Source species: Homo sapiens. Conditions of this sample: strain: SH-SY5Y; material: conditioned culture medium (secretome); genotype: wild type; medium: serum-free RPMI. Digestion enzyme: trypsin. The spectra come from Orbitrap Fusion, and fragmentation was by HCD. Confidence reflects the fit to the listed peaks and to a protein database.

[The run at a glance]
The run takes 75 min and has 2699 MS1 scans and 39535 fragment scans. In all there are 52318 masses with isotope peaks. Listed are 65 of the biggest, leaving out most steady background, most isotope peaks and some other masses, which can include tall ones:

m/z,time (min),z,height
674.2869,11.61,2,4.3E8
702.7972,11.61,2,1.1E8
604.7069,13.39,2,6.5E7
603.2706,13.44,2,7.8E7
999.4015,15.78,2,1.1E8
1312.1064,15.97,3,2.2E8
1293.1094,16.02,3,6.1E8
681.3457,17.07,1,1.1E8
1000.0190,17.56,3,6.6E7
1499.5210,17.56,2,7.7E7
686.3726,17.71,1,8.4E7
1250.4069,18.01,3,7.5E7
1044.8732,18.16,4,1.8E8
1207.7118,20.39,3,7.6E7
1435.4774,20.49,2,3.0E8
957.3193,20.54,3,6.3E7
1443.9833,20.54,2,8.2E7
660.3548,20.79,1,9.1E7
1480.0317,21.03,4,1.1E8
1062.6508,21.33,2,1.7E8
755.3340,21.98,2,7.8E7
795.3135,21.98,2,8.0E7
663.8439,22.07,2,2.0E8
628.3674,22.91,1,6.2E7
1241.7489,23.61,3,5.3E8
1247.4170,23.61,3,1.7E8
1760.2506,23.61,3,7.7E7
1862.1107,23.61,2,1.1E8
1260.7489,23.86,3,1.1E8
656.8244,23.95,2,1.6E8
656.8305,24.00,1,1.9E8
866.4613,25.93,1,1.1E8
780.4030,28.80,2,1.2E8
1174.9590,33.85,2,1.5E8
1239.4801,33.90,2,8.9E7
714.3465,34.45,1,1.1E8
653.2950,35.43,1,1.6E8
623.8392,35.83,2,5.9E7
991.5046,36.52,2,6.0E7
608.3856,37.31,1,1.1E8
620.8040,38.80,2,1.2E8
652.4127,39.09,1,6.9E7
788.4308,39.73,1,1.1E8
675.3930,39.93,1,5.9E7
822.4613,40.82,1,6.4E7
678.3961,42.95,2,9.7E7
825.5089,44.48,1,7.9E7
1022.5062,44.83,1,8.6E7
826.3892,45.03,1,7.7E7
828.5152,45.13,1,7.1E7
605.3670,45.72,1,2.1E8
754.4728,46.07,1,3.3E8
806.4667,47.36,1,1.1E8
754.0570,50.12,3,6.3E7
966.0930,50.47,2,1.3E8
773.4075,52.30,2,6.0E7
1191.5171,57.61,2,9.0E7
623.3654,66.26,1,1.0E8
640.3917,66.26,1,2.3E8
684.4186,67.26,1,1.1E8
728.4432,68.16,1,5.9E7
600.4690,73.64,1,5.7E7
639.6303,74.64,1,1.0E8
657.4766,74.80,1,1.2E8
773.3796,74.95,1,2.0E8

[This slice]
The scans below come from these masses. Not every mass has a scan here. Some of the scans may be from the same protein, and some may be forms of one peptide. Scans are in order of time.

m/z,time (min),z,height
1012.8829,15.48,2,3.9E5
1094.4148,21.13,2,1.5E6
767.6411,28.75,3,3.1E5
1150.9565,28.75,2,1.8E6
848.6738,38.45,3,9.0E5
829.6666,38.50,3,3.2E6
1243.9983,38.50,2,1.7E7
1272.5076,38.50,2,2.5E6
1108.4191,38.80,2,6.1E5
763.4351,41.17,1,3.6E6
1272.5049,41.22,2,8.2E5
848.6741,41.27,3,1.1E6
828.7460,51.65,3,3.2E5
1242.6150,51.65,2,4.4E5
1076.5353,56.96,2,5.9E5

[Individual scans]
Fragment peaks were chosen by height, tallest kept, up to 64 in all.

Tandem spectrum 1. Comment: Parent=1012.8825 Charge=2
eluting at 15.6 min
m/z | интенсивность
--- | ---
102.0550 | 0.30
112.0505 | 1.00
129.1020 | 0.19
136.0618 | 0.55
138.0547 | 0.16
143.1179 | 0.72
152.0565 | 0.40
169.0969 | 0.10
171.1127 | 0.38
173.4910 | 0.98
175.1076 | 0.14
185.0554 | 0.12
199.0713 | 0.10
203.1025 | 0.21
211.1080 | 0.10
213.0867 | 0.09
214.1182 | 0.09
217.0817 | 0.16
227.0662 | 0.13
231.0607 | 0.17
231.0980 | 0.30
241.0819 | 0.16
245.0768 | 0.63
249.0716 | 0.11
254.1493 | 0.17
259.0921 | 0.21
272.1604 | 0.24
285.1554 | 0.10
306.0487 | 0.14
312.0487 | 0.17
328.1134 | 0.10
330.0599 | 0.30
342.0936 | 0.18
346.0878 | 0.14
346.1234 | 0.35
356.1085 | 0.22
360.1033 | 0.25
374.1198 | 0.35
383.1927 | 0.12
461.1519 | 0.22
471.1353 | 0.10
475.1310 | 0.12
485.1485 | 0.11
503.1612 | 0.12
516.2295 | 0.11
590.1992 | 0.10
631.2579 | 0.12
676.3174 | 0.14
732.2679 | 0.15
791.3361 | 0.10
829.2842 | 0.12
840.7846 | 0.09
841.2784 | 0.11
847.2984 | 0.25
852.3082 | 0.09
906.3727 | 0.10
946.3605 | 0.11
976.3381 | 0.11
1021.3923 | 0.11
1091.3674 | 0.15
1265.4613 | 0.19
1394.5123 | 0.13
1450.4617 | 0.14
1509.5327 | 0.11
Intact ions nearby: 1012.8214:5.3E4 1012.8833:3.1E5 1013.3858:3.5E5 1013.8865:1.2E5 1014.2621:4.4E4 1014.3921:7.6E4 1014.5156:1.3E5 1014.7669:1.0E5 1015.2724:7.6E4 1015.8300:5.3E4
Sequences that fit: {"AVTEDDEDEDDDKEDEVG": 0.99}
From: Testican-1 (SPOCK1, Q08629)
Annotated peaks:
143.1179: a2
171.1127: b2
374.1198: internal-EDE
346.1234: internal-TED
102.0550: E immonium
360.1033: internal-EDD
272.1604: b3
356.1085: internal-EDE-H2O
461.1519: internal-TEDD
1265.4613: y11
342.0936: internal-EDD-H2O
254.1493: b3-H2O
676.3174: y6
175.1076: y2
346.0878: internal-DDD
1394.5123: y12
631.2579: b6
383.1927: b4-H2O
475.1310: internal-DDED
516.2295: b5
1021.3923: y9
1509.5327: y13
906.3727: y8
328.1134: internal-TED-H2O
791.3361: y7
852.3082: b15-H2O^2+

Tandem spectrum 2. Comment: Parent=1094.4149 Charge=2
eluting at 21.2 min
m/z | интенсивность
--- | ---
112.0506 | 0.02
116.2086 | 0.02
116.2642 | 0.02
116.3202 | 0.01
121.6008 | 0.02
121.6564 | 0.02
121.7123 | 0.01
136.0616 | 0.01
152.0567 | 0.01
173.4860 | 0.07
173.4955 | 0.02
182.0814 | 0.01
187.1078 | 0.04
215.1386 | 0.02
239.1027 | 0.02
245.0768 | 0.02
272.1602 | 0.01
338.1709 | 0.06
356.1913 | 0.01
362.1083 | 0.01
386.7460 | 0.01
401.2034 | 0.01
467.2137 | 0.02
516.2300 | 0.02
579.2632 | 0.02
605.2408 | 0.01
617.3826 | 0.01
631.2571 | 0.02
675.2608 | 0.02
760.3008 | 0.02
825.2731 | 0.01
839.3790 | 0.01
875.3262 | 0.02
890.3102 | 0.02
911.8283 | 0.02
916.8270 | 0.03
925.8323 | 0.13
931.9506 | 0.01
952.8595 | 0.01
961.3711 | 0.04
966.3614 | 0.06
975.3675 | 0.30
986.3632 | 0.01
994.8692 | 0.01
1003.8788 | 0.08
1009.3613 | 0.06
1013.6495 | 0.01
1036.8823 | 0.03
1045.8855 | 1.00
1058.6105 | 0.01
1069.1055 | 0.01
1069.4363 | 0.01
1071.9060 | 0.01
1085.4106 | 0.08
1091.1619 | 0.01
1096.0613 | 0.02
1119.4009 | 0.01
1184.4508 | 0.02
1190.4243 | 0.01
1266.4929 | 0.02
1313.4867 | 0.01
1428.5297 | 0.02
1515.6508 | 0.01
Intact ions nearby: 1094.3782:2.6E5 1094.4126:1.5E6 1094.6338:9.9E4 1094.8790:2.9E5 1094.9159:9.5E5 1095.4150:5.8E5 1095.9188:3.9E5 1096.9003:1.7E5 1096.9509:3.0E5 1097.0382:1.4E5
Against scan 1, this peptide measures about 163.06 Da heavier. The peaks in common include that scan's b3, b5 and b6. Shifted by that mass: that scan's y2 to 338.1709 (y3 here), y6 to 839.3790 (y7 here), y8 to 1069.4363 (y9 here), y9 to 1184.4508 (y10 here), y11 to 1428.5297 (y12 here).
Sequences that fit: {"AVTEDDEDEDDDKEDEVGY": 0.99}
From: Testican-1 (SPOCK1, Q08629)
Annotated peaks:
975.3675: b17^2+
925.8323: b16^2+
1003.8788: b18^2+
1085.4106: p-H2O^2+
338.1709: y3
966.3614: b17-H2O^2+
1009.3613: y17^2+
916.8270: b16-H2O^2+
875.3262: b8
760.3008: b7
1184.4508: y10
1428.5297: y12
516.2300: b5
239.1027: y2
631.2571: b6
467.2137: y4
839.3790: y7
1069.4363: y9
994.8692: b18-H2O^2+
401.2034: b4
272.1602: b3
986.3632: b9-H2O
1119.4009: b10
182.0814: y1

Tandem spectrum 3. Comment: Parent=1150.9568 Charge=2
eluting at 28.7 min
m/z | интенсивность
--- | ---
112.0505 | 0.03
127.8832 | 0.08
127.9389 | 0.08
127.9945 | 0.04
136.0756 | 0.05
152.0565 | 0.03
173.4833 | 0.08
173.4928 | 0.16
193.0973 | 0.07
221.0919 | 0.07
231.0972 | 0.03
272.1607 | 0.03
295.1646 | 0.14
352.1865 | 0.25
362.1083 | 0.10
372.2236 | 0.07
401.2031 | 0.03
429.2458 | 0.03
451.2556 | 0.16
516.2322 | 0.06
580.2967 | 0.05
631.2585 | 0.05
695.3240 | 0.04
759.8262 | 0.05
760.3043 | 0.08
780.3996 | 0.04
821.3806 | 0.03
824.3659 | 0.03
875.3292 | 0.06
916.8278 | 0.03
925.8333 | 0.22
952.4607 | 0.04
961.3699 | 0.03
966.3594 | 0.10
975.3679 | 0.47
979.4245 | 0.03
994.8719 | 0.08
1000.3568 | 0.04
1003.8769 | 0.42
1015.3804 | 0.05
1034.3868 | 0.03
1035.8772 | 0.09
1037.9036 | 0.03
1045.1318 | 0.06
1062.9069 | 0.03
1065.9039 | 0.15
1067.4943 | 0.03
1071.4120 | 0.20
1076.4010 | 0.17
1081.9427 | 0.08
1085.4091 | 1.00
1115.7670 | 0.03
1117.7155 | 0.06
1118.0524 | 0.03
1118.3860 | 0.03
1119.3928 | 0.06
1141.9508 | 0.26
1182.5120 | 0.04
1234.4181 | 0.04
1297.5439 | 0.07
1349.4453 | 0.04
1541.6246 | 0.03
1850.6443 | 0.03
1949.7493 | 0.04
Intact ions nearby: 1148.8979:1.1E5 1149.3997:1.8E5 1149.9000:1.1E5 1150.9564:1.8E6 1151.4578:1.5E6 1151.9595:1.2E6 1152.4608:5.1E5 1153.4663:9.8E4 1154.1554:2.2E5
Against scan 2, this peptide measures about 113.08 Da heavier. The peaks in common include scan 2's b5, b6, b7, b8, b10, b16^2+, b17^2+ and b18^2+. Moved by the same mass: that scan's y1 to 295.1646 (y2 here), y2 to 352.1865 (y3 here), y3 to 451.2556 (y4 here), y4 to 580.2967 (y5 here), y7 to 952.4607 (y8 here).
Sequences that fit: {"AVTEDDEDEDDDKEDEVGYI": 0.99}
From: Testican-1 (SPOCK1, Q08629)
Annotated peaks:
1085.4091: b19^2+
975.3679: b17^2+
1003.8769: b18^2+
1141.9508: p-H2O^2+
352.1865: y3
925.8333: b16^2+
1076.4010: b19-H2O^2+
451.2556: y4
1065.9039: y18^2+
295.1646: y2
966.3594: b17-H2O^2+
760.3043: b7
994.8719: b18-H2O^2+
193.0973: internal-GY-CO
221.0919: internal-GY
1297.5439: y11
875.3292: b8
1119.3928: b10
516.2322: b5
580.2967: y5
1015.3804: y17^2+
136.0756: Y immonium
631.2585: b6
1949.7493: b17
1182.5120: y10
1349.4453: b12
952.4607: y8
695.3240: y6
1234.4181: b11
1541.6246: y13
1850.6443: b16
916.8278: b16-H2O^2+
231.0972: internal-TE
824.3659: y7
272.1607: b3
401.2031: b4
1067.4943: y9

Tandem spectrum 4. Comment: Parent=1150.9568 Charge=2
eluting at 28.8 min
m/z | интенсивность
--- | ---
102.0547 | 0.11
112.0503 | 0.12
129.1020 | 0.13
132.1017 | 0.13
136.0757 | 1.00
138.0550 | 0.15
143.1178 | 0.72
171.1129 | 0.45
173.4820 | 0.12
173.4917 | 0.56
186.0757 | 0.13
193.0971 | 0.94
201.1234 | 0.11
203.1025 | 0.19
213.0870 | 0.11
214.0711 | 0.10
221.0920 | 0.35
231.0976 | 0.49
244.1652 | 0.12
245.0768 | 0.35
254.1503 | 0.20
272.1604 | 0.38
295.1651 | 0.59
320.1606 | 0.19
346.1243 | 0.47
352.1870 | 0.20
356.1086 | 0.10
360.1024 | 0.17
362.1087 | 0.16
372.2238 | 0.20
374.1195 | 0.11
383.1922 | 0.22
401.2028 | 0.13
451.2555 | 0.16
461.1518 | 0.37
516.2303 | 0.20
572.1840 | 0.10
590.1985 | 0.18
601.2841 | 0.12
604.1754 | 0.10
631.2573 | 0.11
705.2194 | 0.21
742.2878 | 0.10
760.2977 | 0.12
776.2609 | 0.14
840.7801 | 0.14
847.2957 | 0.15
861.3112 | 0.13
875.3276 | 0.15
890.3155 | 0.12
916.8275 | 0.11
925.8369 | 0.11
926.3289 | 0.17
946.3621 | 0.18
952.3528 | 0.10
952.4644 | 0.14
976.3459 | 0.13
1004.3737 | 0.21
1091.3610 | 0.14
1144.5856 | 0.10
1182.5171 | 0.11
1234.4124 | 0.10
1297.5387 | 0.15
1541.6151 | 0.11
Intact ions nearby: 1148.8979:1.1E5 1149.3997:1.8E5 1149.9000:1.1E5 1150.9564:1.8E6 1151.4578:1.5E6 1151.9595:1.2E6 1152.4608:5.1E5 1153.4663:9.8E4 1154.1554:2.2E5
The same precursor as scan 3 and at about the same time. Shared peaks include that scan's b16^2+, y2, y3, y4, y8, y10, y11 and y13.
Sequences that fit: {"AVTEDDEDEDDDKEDEVGYI": 0.99}
From: Testican-1 (SPOCK1, Q08629)
Annotated peaks:
136.0757: Y immonium
193.0971: internal-GY-CO
143.1178: a2
295.1651: y2
231.0976: internal-TE
346.1243: internal-TED
171.1129: b2
272.1604: b3
461.1518: internal-TEDD
221.0920: internal-GY
245.0768: internal-ED
383.1922: b4-H2O
1004.3737: b9
516.2303: b5
254.1503: b3-H2O
352.1870: y3
203.1025: internal-TE-CO
320.1606: internal-VGY
360.1024: internal-EDD
451.2555: y4
875.3276: b8
1297.5387: y11
952.4644: y8
401.2028: b4
132.1017: y1
861.3112: b15^2+
244.1652: a3
760.2977: b7
631.2573: b6
201.1234: internal-VT
1182.5171: y10
1541.6151: y13
374.1195: internal-EDE
213.0870: internal-TE-H2O
102.0547: E immonium
925.8369: b16^2+
916.8275: b16-H2O^2+
742.2878: b7-H2O
1234.4124: b11
356.1086: internal-EDE-H2O

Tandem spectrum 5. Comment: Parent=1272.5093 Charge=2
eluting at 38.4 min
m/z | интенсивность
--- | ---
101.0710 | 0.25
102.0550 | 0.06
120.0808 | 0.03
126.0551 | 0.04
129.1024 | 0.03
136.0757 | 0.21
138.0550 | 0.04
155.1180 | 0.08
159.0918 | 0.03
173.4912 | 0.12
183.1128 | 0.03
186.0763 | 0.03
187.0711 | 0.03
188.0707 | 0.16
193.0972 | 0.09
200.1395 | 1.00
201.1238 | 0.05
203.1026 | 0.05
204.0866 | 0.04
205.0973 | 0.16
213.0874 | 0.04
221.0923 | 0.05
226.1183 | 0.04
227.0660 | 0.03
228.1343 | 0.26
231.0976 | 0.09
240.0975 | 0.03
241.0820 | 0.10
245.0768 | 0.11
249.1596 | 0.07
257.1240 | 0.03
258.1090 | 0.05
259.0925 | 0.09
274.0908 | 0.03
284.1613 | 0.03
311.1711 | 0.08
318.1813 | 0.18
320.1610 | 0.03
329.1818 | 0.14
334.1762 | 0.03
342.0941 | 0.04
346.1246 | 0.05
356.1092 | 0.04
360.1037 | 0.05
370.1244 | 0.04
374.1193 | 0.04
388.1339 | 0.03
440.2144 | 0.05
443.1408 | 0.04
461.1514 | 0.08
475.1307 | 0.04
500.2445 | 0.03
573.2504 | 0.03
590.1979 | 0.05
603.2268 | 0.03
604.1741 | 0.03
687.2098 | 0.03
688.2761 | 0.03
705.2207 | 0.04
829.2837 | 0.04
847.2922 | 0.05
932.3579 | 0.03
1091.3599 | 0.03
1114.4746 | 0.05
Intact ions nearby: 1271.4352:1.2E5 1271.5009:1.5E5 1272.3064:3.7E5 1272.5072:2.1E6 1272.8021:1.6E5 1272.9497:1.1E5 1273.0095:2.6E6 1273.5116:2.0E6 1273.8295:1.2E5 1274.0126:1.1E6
Sequences that fit: {"[Carbamidomethyl]-AVTEDDEDEDDDKEDEVGYIW": 0.40}
From: Testican-1 (SPOCK1, Q08629), if the peptide is right
Annotated peaks:
200.1395: a2
228.1343: b2
101.0710: a1
136.0757: Y immonium
318.1813: y2
205.0973: y1
329.1818: b3
245.0768: internal-ED
231.0976: internal-TE
193.0972: internal-GY-CO
311.1711: b3-H2O
461.1514: internal-TEDD
102.0550: E immonium
346.1246: internal-TED
221.0923: internal-GY
440.2144: b4-H2O
201.1238: internal-VT
360.1037: internal-EDD
203.1026: internal-TE-CO
342.0941: internal-EDD-H2O
374.1193: internal-EDE
356.1092: internal-EDE-H2O
213.0874: internal-TE-H2O
475.1307: internal-DDED
320.1610: internal-VGY
183.1128: internal-VT-H2O
334.1762: internal-GYI
227.0660: internal-ED-H2O
159.0918: W immonium
688.2761: b6
573.2504: b5

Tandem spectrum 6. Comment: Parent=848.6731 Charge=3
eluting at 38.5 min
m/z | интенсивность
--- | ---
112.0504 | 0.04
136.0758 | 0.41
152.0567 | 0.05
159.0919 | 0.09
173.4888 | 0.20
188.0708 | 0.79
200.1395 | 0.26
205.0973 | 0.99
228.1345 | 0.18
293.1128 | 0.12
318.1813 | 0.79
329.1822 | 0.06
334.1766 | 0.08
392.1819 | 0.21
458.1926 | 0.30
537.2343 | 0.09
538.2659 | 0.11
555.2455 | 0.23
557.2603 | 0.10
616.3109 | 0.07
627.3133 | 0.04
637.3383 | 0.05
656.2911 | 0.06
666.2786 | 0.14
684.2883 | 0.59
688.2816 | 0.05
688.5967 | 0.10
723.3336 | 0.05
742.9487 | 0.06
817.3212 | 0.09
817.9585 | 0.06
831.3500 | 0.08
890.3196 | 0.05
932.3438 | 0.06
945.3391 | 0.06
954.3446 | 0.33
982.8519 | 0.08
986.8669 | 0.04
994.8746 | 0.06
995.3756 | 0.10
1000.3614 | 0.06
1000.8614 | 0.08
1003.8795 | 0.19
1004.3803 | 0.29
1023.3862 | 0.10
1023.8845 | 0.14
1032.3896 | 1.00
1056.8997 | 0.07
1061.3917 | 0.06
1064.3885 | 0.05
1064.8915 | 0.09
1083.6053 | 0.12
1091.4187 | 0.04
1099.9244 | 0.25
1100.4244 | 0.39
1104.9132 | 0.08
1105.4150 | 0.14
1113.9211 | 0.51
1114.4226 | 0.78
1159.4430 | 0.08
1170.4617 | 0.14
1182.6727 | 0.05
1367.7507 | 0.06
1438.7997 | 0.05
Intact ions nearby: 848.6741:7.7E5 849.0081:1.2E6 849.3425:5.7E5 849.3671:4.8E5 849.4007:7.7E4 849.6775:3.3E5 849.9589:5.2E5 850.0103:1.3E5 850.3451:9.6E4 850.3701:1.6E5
Sequences that fit: {"[Carbamidomethyl]-AVTEDDEDEDDDKEDEVGYIW": 0.40}
From: Testican-1 (SPOCK1, Q08629), if the peptide is right
Annotated peaks:
1032.3896: b18^2+
205.0973: y1
318.1813: y2
1114.4226: b19^2+ isotope
1113.9211: b19^2+
136.0758: Y immonium
954.3446: b16^2+
1004.3803: b17^2+ isotope
200.1395: a2
555.2455: b5-H2O
1003.8795: b17^2+
228.1345: b2
1023.8845: b18-NH3^2+
1105.4150: b19-NH3^2+
1170.4617: b20^2+
538.2659: y4
1023.3862: b18-H2O^2+
995.3756: b17-H2O^2+ isotope
817.3212: b7
159.0919: W immonium
1104.9132: b19-H2O^2+
334.1766: internal-GYI
994.8746: b17-H2O^2+
329.1822: b3
1061.3917: b9
932.3438: b8
945.3391: b16-H2O^2+
688.2816: b6
637.3383: y5

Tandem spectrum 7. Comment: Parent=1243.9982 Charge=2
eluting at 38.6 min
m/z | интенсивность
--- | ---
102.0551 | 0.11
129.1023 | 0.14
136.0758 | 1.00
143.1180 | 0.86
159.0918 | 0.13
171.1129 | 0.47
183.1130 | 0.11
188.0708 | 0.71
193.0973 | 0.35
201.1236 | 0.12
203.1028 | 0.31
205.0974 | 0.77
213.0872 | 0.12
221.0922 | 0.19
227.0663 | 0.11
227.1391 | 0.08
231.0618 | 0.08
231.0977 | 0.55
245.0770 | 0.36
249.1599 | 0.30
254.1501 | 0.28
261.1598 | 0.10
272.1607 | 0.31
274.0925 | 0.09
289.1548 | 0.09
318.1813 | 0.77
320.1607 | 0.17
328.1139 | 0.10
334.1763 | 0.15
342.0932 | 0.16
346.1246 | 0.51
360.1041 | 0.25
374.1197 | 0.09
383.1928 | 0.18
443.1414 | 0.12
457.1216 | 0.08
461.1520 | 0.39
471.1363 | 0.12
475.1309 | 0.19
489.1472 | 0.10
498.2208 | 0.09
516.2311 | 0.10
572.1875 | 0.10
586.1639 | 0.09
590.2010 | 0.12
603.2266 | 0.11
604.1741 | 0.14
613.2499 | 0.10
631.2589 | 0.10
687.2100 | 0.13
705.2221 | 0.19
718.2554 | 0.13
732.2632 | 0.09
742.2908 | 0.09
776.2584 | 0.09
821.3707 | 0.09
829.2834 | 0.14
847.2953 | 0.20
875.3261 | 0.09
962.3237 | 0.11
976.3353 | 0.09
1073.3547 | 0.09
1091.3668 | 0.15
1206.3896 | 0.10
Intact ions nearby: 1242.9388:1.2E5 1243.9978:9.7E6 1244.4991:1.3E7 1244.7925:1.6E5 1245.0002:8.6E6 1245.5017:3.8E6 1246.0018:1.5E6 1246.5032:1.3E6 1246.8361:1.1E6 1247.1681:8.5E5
Compared with scan 3, the neutral mass is about 186.08 Da heavier. Recurring here: scan 3's b3, b5, b6 and b8.
Sequences that fit: {"AVTEDDEDEDDDKEDEVGYIW": 0.90}
From: Testican-1 (SPOCK1, Q08629)
Annotated peaks:
136.0758: Y immonium
143.1180: a2
318.1813: y2
205.0974: y1
346.1246: internal-TED
171.1129: b2
461.1520: internal-TEDD
272.1607: b3
254.1501: b3-H2O
360.1041: internal-EDD
475.1309: internal-DDED
383.1928: b4-H2O
320.1607: internal-VGY
342.0932: internal-EDD-H2O
334.1763: internal-GYI
159.0918: W immonium
102.0551: E immonium
631.2589: b6
516.2311: b5
489.1472: internal-EDDE
613.2499: b6-H2O
328.1139: internal-TED-H2O
374.1197: internal-EDE
875.3261: b8
742.2908: b7-H2O
498.2208: b5-H2O

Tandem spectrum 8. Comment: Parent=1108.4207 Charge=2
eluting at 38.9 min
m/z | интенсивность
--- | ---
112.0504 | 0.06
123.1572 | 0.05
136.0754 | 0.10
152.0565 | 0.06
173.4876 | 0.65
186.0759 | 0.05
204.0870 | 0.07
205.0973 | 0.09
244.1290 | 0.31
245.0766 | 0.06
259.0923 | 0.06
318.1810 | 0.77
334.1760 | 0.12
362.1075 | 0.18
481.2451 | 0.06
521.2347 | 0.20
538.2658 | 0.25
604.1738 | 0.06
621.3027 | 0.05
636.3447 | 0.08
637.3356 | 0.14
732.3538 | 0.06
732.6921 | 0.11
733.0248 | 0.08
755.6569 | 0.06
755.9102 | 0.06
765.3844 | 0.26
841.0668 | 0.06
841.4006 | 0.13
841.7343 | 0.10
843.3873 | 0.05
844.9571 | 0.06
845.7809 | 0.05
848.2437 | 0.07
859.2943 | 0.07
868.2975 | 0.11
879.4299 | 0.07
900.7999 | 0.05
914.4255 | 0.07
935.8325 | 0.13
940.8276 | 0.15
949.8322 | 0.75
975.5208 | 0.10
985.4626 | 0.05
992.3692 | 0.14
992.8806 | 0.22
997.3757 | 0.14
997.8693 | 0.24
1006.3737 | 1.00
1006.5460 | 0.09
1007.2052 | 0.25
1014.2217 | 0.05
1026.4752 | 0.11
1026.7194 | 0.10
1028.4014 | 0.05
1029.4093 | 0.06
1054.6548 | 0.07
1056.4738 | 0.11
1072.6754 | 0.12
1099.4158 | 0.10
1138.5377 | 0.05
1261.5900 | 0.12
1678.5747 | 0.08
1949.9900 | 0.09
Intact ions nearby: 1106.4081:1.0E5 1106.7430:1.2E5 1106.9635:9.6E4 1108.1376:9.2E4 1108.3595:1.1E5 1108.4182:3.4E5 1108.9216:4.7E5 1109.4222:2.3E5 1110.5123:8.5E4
Against scan 7, the neutral mass is about 271.16 Da lighter. Shared peaks include that scan's y1 and y2. Moved by the same mass: scan 7's b5 to 245.0766 (b2 here), b8 to 604.1738 (b5 here).
Sequences that fit: {"EDDEDEDDDKEDEVGYIW": 0.99}
From: Testican-1 (SPOCK1, Q08629)
Annotated peaks:
1006.3737: b17^2+
318.1810: y2
949.8322: b16^2+
244.1290: internal-DK
538.2658: y4
997.8693: b17-NH3^2+
940.8276: b16-H2O^2+
997.3757: b17-H2O^2+
637.3356: y5
334.1760: internal-GYI
868.2975: b15^2+
136.0754: Y immonium
1099.4158: p-H2O^2+
205.0973: y1
1678.5747: b14
859.2943: b15-H2O^2+
848.2437: b7
481.2451: y3
245.0766: b2
604.1738: b5
1138.5377: y9

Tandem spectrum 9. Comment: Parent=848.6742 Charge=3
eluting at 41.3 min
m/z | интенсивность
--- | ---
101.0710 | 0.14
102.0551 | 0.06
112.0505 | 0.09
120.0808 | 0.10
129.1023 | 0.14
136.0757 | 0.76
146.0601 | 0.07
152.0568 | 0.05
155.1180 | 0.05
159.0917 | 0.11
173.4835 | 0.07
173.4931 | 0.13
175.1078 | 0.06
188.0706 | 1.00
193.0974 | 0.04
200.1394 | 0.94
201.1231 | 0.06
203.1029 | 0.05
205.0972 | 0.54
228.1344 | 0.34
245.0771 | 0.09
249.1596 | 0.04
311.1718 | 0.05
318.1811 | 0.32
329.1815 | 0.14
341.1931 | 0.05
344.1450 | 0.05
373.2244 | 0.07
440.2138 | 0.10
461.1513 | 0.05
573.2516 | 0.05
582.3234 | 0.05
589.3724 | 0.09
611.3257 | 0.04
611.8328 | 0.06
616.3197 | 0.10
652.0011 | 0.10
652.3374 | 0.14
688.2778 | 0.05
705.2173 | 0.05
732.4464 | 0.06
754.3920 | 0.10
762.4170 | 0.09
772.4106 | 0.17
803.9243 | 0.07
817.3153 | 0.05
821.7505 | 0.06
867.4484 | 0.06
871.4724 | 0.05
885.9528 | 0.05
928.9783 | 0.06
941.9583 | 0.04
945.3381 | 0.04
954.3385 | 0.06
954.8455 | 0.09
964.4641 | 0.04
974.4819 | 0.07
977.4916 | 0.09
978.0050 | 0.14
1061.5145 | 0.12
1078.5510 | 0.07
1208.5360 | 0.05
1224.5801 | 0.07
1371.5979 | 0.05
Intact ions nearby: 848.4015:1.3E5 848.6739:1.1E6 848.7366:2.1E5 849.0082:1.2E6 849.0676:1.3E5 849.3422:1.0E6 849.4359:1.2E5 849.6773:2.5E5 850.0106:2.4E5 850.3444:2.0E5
Sequences that fit: {"[Carbamidomethyl]-AVTEDDEDEDDDKEDEVGYIW": 0.40}
From: Testican-1 (SPOCK1, Q08629), if the peptide is right
Annotated peaks:
200.1394: a2
136.0757: Y immonium
205.0972: y1
228.1344: b2
318.1811: y2
101.0710: a1
329.1815: b3
159.0917: W immonium
440.2138: b4-H2O
245.0771: internal-ED
954.8455: b16^2+ isotope
201.1231: internal-VT
954.3385: b16^2+
102.0551: E immonium
688.2778: b6
573.2516: b5
311.1718: b3-H2O
344.1450: internal-DEV
817.3153: b7
461.1513: internal-TEDD
945.3381: b16-H2O^2+

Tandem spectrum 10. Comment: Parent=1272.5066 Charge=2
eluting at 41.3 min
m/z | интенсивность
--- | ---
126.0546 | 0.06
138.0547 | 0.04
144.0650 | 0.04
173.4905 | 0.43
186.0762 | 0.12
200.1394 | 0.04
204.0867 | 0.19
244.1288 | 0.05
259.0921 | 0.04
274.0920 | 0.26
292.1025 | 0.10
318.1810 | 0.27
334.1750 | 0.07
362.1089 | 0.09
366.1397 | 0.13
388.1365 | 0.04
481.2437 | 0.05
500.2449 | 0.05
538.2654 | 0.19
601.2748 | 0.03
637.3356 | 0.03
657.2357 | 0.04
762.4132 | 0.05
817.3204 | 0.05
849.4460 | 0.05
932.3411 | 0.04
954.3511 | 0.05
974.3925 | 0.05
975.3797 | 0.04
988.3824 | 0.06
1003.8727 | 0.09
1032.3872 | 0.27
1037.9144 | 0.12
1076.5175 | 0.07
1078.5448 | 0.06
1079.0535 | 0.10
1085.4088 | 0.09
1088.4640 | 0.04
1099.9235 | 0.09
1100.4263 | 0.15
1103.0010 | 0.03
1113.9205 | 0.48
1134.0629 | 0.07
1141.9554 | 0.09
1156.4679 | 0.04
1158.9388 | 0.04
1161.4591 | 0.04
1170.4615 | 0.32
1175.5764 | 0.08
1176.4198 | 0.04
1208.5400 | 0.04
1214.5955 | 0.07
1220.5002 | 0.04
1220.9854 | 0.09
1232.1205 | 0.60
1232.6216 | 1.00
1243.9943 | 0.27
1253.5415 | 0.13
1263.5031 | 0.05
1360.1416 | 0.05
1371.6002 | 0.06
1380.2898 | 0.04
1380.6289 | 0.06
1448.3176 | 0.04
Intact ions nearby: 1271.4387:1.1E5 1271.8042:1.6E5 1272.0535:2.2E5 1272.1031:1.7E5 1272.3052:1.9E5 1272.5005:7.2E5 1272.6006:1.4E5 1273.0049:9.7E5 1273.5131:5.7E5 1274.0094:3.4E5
Sequences that fit: unidentified

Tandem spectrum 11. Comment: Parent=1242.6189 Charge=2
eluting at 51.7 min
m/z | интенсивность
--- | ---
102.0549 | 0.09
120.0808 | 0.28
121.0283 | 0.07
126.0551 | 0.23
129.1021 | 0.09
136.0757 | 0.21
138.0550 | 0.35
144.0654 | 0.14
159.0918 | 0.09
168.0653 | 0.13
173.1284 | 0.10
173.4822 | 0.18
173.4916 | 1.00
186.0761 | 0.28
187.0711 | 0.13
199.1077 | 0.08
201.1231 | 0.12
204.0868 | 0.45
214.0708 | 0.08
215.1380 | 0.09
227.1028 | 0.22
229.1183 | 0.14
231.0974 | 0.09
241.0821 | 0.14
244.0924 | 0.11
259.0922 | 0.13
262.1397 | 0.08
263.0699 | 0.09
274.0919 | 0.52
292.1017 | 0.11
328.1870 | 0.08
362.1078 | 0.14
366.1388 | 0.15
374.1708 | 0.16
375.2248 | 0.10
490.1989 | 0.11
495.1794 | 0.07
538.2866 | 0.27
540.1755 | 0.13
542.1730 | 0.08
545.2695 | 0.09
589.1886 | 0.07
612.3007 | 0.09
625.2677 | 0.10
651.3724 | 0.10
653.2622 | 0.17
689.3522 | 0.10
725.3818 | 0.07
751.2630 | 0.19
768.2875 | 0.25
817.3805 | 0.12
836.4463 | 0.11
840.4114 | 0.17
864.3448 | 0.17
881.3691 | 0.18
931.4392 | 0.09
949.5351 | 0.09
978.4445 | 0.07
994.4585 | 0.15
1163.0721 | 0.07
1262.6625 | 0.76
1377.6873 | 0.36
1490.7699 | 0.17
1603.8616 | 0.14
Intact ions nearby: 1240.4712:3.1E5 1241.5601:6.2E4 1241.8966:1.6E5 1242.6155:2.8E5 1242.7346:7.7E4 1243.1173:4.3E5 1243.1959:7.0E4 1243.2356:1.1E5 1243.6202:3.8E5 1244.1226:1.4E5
Sequences that fit: {"LDM[Oxidation]NYDLLLDPSEINAIYLDK": 0.99}
From: Testican-1 (SPOCK1, Q08629)
Annotated peaks:
1262.6625: y11
1377.6873: y12
538.2866: y4
768.2875: b6
136.0757: Y immonium
751.2630: b6-NH3
881.3691: b7
653.2622: b5
864.3448: b7-NH3
1490.7699: y13
994.4585: b8
229.1183: b2
1603.8616: y14
540.1755: internal-DM[Oxidation]NY
201.1231: a2
490.1989: b4
836.4463: y7
625.2677: a5
689.3522: y12^2+
375.2248: y3
651.3724: y5
129.1021: y1-H2O
949.5351: y8
102.0549: E immonium
612.3007: internal-PSEINA
262.1397: y2

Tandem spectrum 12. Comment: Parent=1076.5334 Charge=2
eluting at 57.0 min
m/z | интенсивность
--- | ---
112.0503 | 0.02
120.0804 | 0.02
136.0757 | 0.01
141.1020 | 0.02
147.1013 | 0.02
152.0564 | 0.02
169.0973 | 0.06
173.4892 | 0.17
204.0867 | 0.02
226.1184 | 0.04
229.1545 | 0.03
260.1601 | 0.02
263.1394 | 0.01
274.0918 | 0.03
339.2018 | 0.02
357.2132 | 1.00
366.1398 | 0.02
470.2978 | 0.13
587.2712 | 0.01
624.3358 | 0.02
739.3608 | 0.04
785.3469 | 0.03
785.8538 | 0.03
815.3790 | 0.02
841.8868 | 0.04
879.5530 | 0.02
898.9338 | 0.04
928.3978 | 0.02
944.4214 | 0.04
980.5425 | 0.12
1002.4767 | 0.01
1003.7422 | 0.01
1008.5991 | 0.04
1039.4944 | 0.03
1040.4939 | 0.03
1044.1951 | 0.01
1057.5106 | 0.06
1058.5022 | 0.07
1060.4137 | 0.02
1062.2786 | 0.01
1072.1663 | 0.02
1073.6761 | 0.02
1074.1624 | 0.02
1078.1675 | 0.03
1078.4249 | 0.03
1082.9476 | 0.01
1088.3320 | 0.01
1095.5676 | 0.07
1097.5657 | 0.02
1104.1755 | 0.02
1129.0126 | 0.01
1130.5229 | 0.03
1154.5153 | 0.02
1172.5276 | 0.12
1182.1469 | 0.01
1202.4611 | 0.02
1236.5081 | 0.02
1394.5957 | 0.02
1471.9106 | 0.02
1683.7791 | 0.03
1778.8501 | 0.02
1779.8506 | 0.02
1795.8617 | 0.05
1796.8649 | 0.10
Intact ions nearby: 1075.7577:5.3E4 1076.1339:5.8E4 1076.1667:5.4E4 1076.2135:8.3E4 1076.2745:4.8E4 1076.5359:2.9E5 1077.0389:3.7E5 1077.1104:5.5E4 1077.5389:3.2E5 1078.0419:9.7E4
Sequences that fit: {"TLENELDELDPDNALLPAGL": 0.90}
From: Tropomodulin-1 (TMOD1, P28289)
Annotated peaks:
357.2132: y4
470.2978: y5
1172.5276: b10
980.5425: y10
1796.8649: b16 isotope
1095.5676: y11
1057.5106: b9
169.0973: internal-PA
1795.8617: b16
944.4214: b8
226.1184: internal-PAG
1040.4939: b9-H2O isotope
1039.4944: b9-H2O
141.1020: internal-PA-CO
624.3358: internal-PDNALL
1779.8506: b16-NH3 isotope
339.2018: y4-H2O
1778.8501: b16-NH3
815.3790: b7
260.1601: y3
1154.5153: b10-H2O
587.2712: b5

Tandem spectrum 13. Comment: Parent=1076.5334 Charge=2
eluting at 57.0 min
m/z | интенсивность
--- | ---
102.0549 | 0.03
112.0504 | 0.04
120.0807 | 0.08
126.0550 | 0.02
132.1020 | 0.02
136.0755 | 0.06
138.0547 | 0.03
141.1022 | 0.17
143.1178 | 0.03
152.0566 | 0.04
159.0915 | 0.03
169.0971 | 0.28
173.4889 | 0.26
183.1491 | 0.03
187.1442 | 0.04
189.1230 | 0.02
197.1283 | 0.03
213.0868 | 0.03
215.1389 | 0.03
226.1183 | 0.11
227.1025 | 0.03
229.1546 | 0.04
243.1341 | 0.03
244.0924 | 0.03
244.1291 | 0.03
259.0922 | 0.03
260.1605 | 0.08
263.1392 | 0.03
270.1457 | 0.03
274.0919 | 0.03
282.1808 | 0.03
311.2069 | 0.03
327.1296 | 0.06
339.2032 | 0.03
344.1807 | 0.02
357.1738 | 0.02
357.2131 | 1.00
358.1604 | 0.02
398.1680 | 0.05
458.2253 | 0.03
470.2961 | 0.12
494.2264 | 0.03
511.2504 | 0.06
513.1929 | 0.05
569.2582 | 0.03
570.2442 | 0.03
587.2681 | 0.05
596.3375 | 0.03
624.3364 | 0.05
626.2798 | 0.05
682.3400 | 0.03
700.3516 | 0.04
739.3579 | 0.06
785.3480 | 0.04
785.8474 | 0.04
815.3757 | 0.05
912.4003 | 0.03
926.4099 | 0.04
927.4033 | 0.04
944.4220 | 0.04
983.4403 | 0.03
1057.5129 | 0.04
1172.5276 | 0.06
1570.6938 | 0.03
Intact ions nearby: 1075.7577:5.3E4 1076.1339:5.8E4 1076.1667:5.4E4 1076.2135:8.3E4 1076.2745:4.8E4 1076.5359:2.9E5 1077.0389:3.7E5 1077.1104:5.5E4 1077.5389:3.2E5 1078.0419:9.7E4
Same precursor as scan 12 and at about the same time. The peaks in common include that scan's b5, b7, b8, b9, b10, y3, y4 and y5.
Sequences that fit: {"TLENELDELDPDNALLPAGL": 0.99}
From: Tropomodulin-1 (TMOD1, P28289)
Annotated peaks:
357.2131: y4
169.0971: internal-PA
141.1022: internal-PA-CO
470.2961: y5
226.1183: internal-PAG
260.1605: y3
511.2504: internal-PDNAL
1172.5276: b10
327.1296: internal-PDN
398.1680: internal-PDNA
815.3757: b7
624.3364: internal-PDNALL
587.2681: b5
927.4033: b8-NH3
926.4099: b8-H2O
187.1442: a2
700.3516: b6
944.4220: b8
1057.5129: b9
215.1389: b2
213.0868: internal-DP
197.1283: b2-H2O
243.1341: internal-LE
244.0924: internal-EN
339.2032: y4-H2O
102.0549: E immonium
569.2582: b5-H2O
458.2253: b4
570.2442: b5-NH3
682.3400: b6-H2O
282.1808: internal-LPA
132.1020: y1
358.1604: internal-ELD
357.1738: internal-LEN
189.1230: y2
344.1807: b3

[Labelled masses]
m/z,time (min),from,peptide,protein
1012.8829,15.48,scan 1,AVTEDDEDEDDDKEDEVG,SPOCK1
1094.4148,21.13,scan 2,AVTEDDEDEDDDKEDEVGY,SPOCK1
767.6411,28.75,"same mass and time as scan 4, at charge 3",AVTEDDEDEDDDKEDEVGYI,SPOCK1
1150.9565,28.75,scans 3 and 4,AVTEDDEDEDDDKEDEVGYI,SPOCK1
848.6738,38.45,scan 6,[Carbamidomethyl]-AVTEDDEDEDDDKEDEVGYIW (only a guess),"SPOCK1, if the peptide is right"
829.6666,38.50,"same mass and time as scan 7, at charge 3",AVTEDDEDEDDDKEDEVGYIW,SPOCK1
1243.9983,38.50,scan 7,AVTEDDEDEDDDKEDEVGYIW,SPOCK1
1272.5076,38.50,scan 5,[Carbamidomethyl]-AVTEDDEDEDDDKEDEVGYIW (only a guess),"SPOCK1, if the peptide is right"
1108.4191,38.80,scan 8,EDDEDEDDDKEDEVGYIW,SPOCK1
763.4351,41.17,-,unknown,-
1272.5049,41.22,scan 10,unknown,-
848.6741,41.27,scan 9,[Carbamidomethyl]-AVTEDDEDEDDDKEDEVGYIW (only a guess),"SPOCK1, if the peptide is right"
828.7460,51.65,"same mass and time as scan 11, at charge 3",LDM[Oxidation]NYDLLLDPSEINAIYLDK,SPOCK1
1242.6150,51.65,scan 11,LDM[Oxidation]NYDLLLDPSEINAIYLDK,SPOCK1
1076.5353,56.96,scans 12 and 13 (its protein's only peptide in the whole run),TLENELDELDPDNALLPAGL,TMOD1 (rests on one peptide)

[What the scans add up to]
- Scans 1, 2, 3, 4, 7, 8 and 11: 6 peptides of Testican-1 (SPOCK1, Q08629). These scans cover residues 256-276 and 419-439 of its 439 residues. Scans 5, 6 and 9 may belong here too.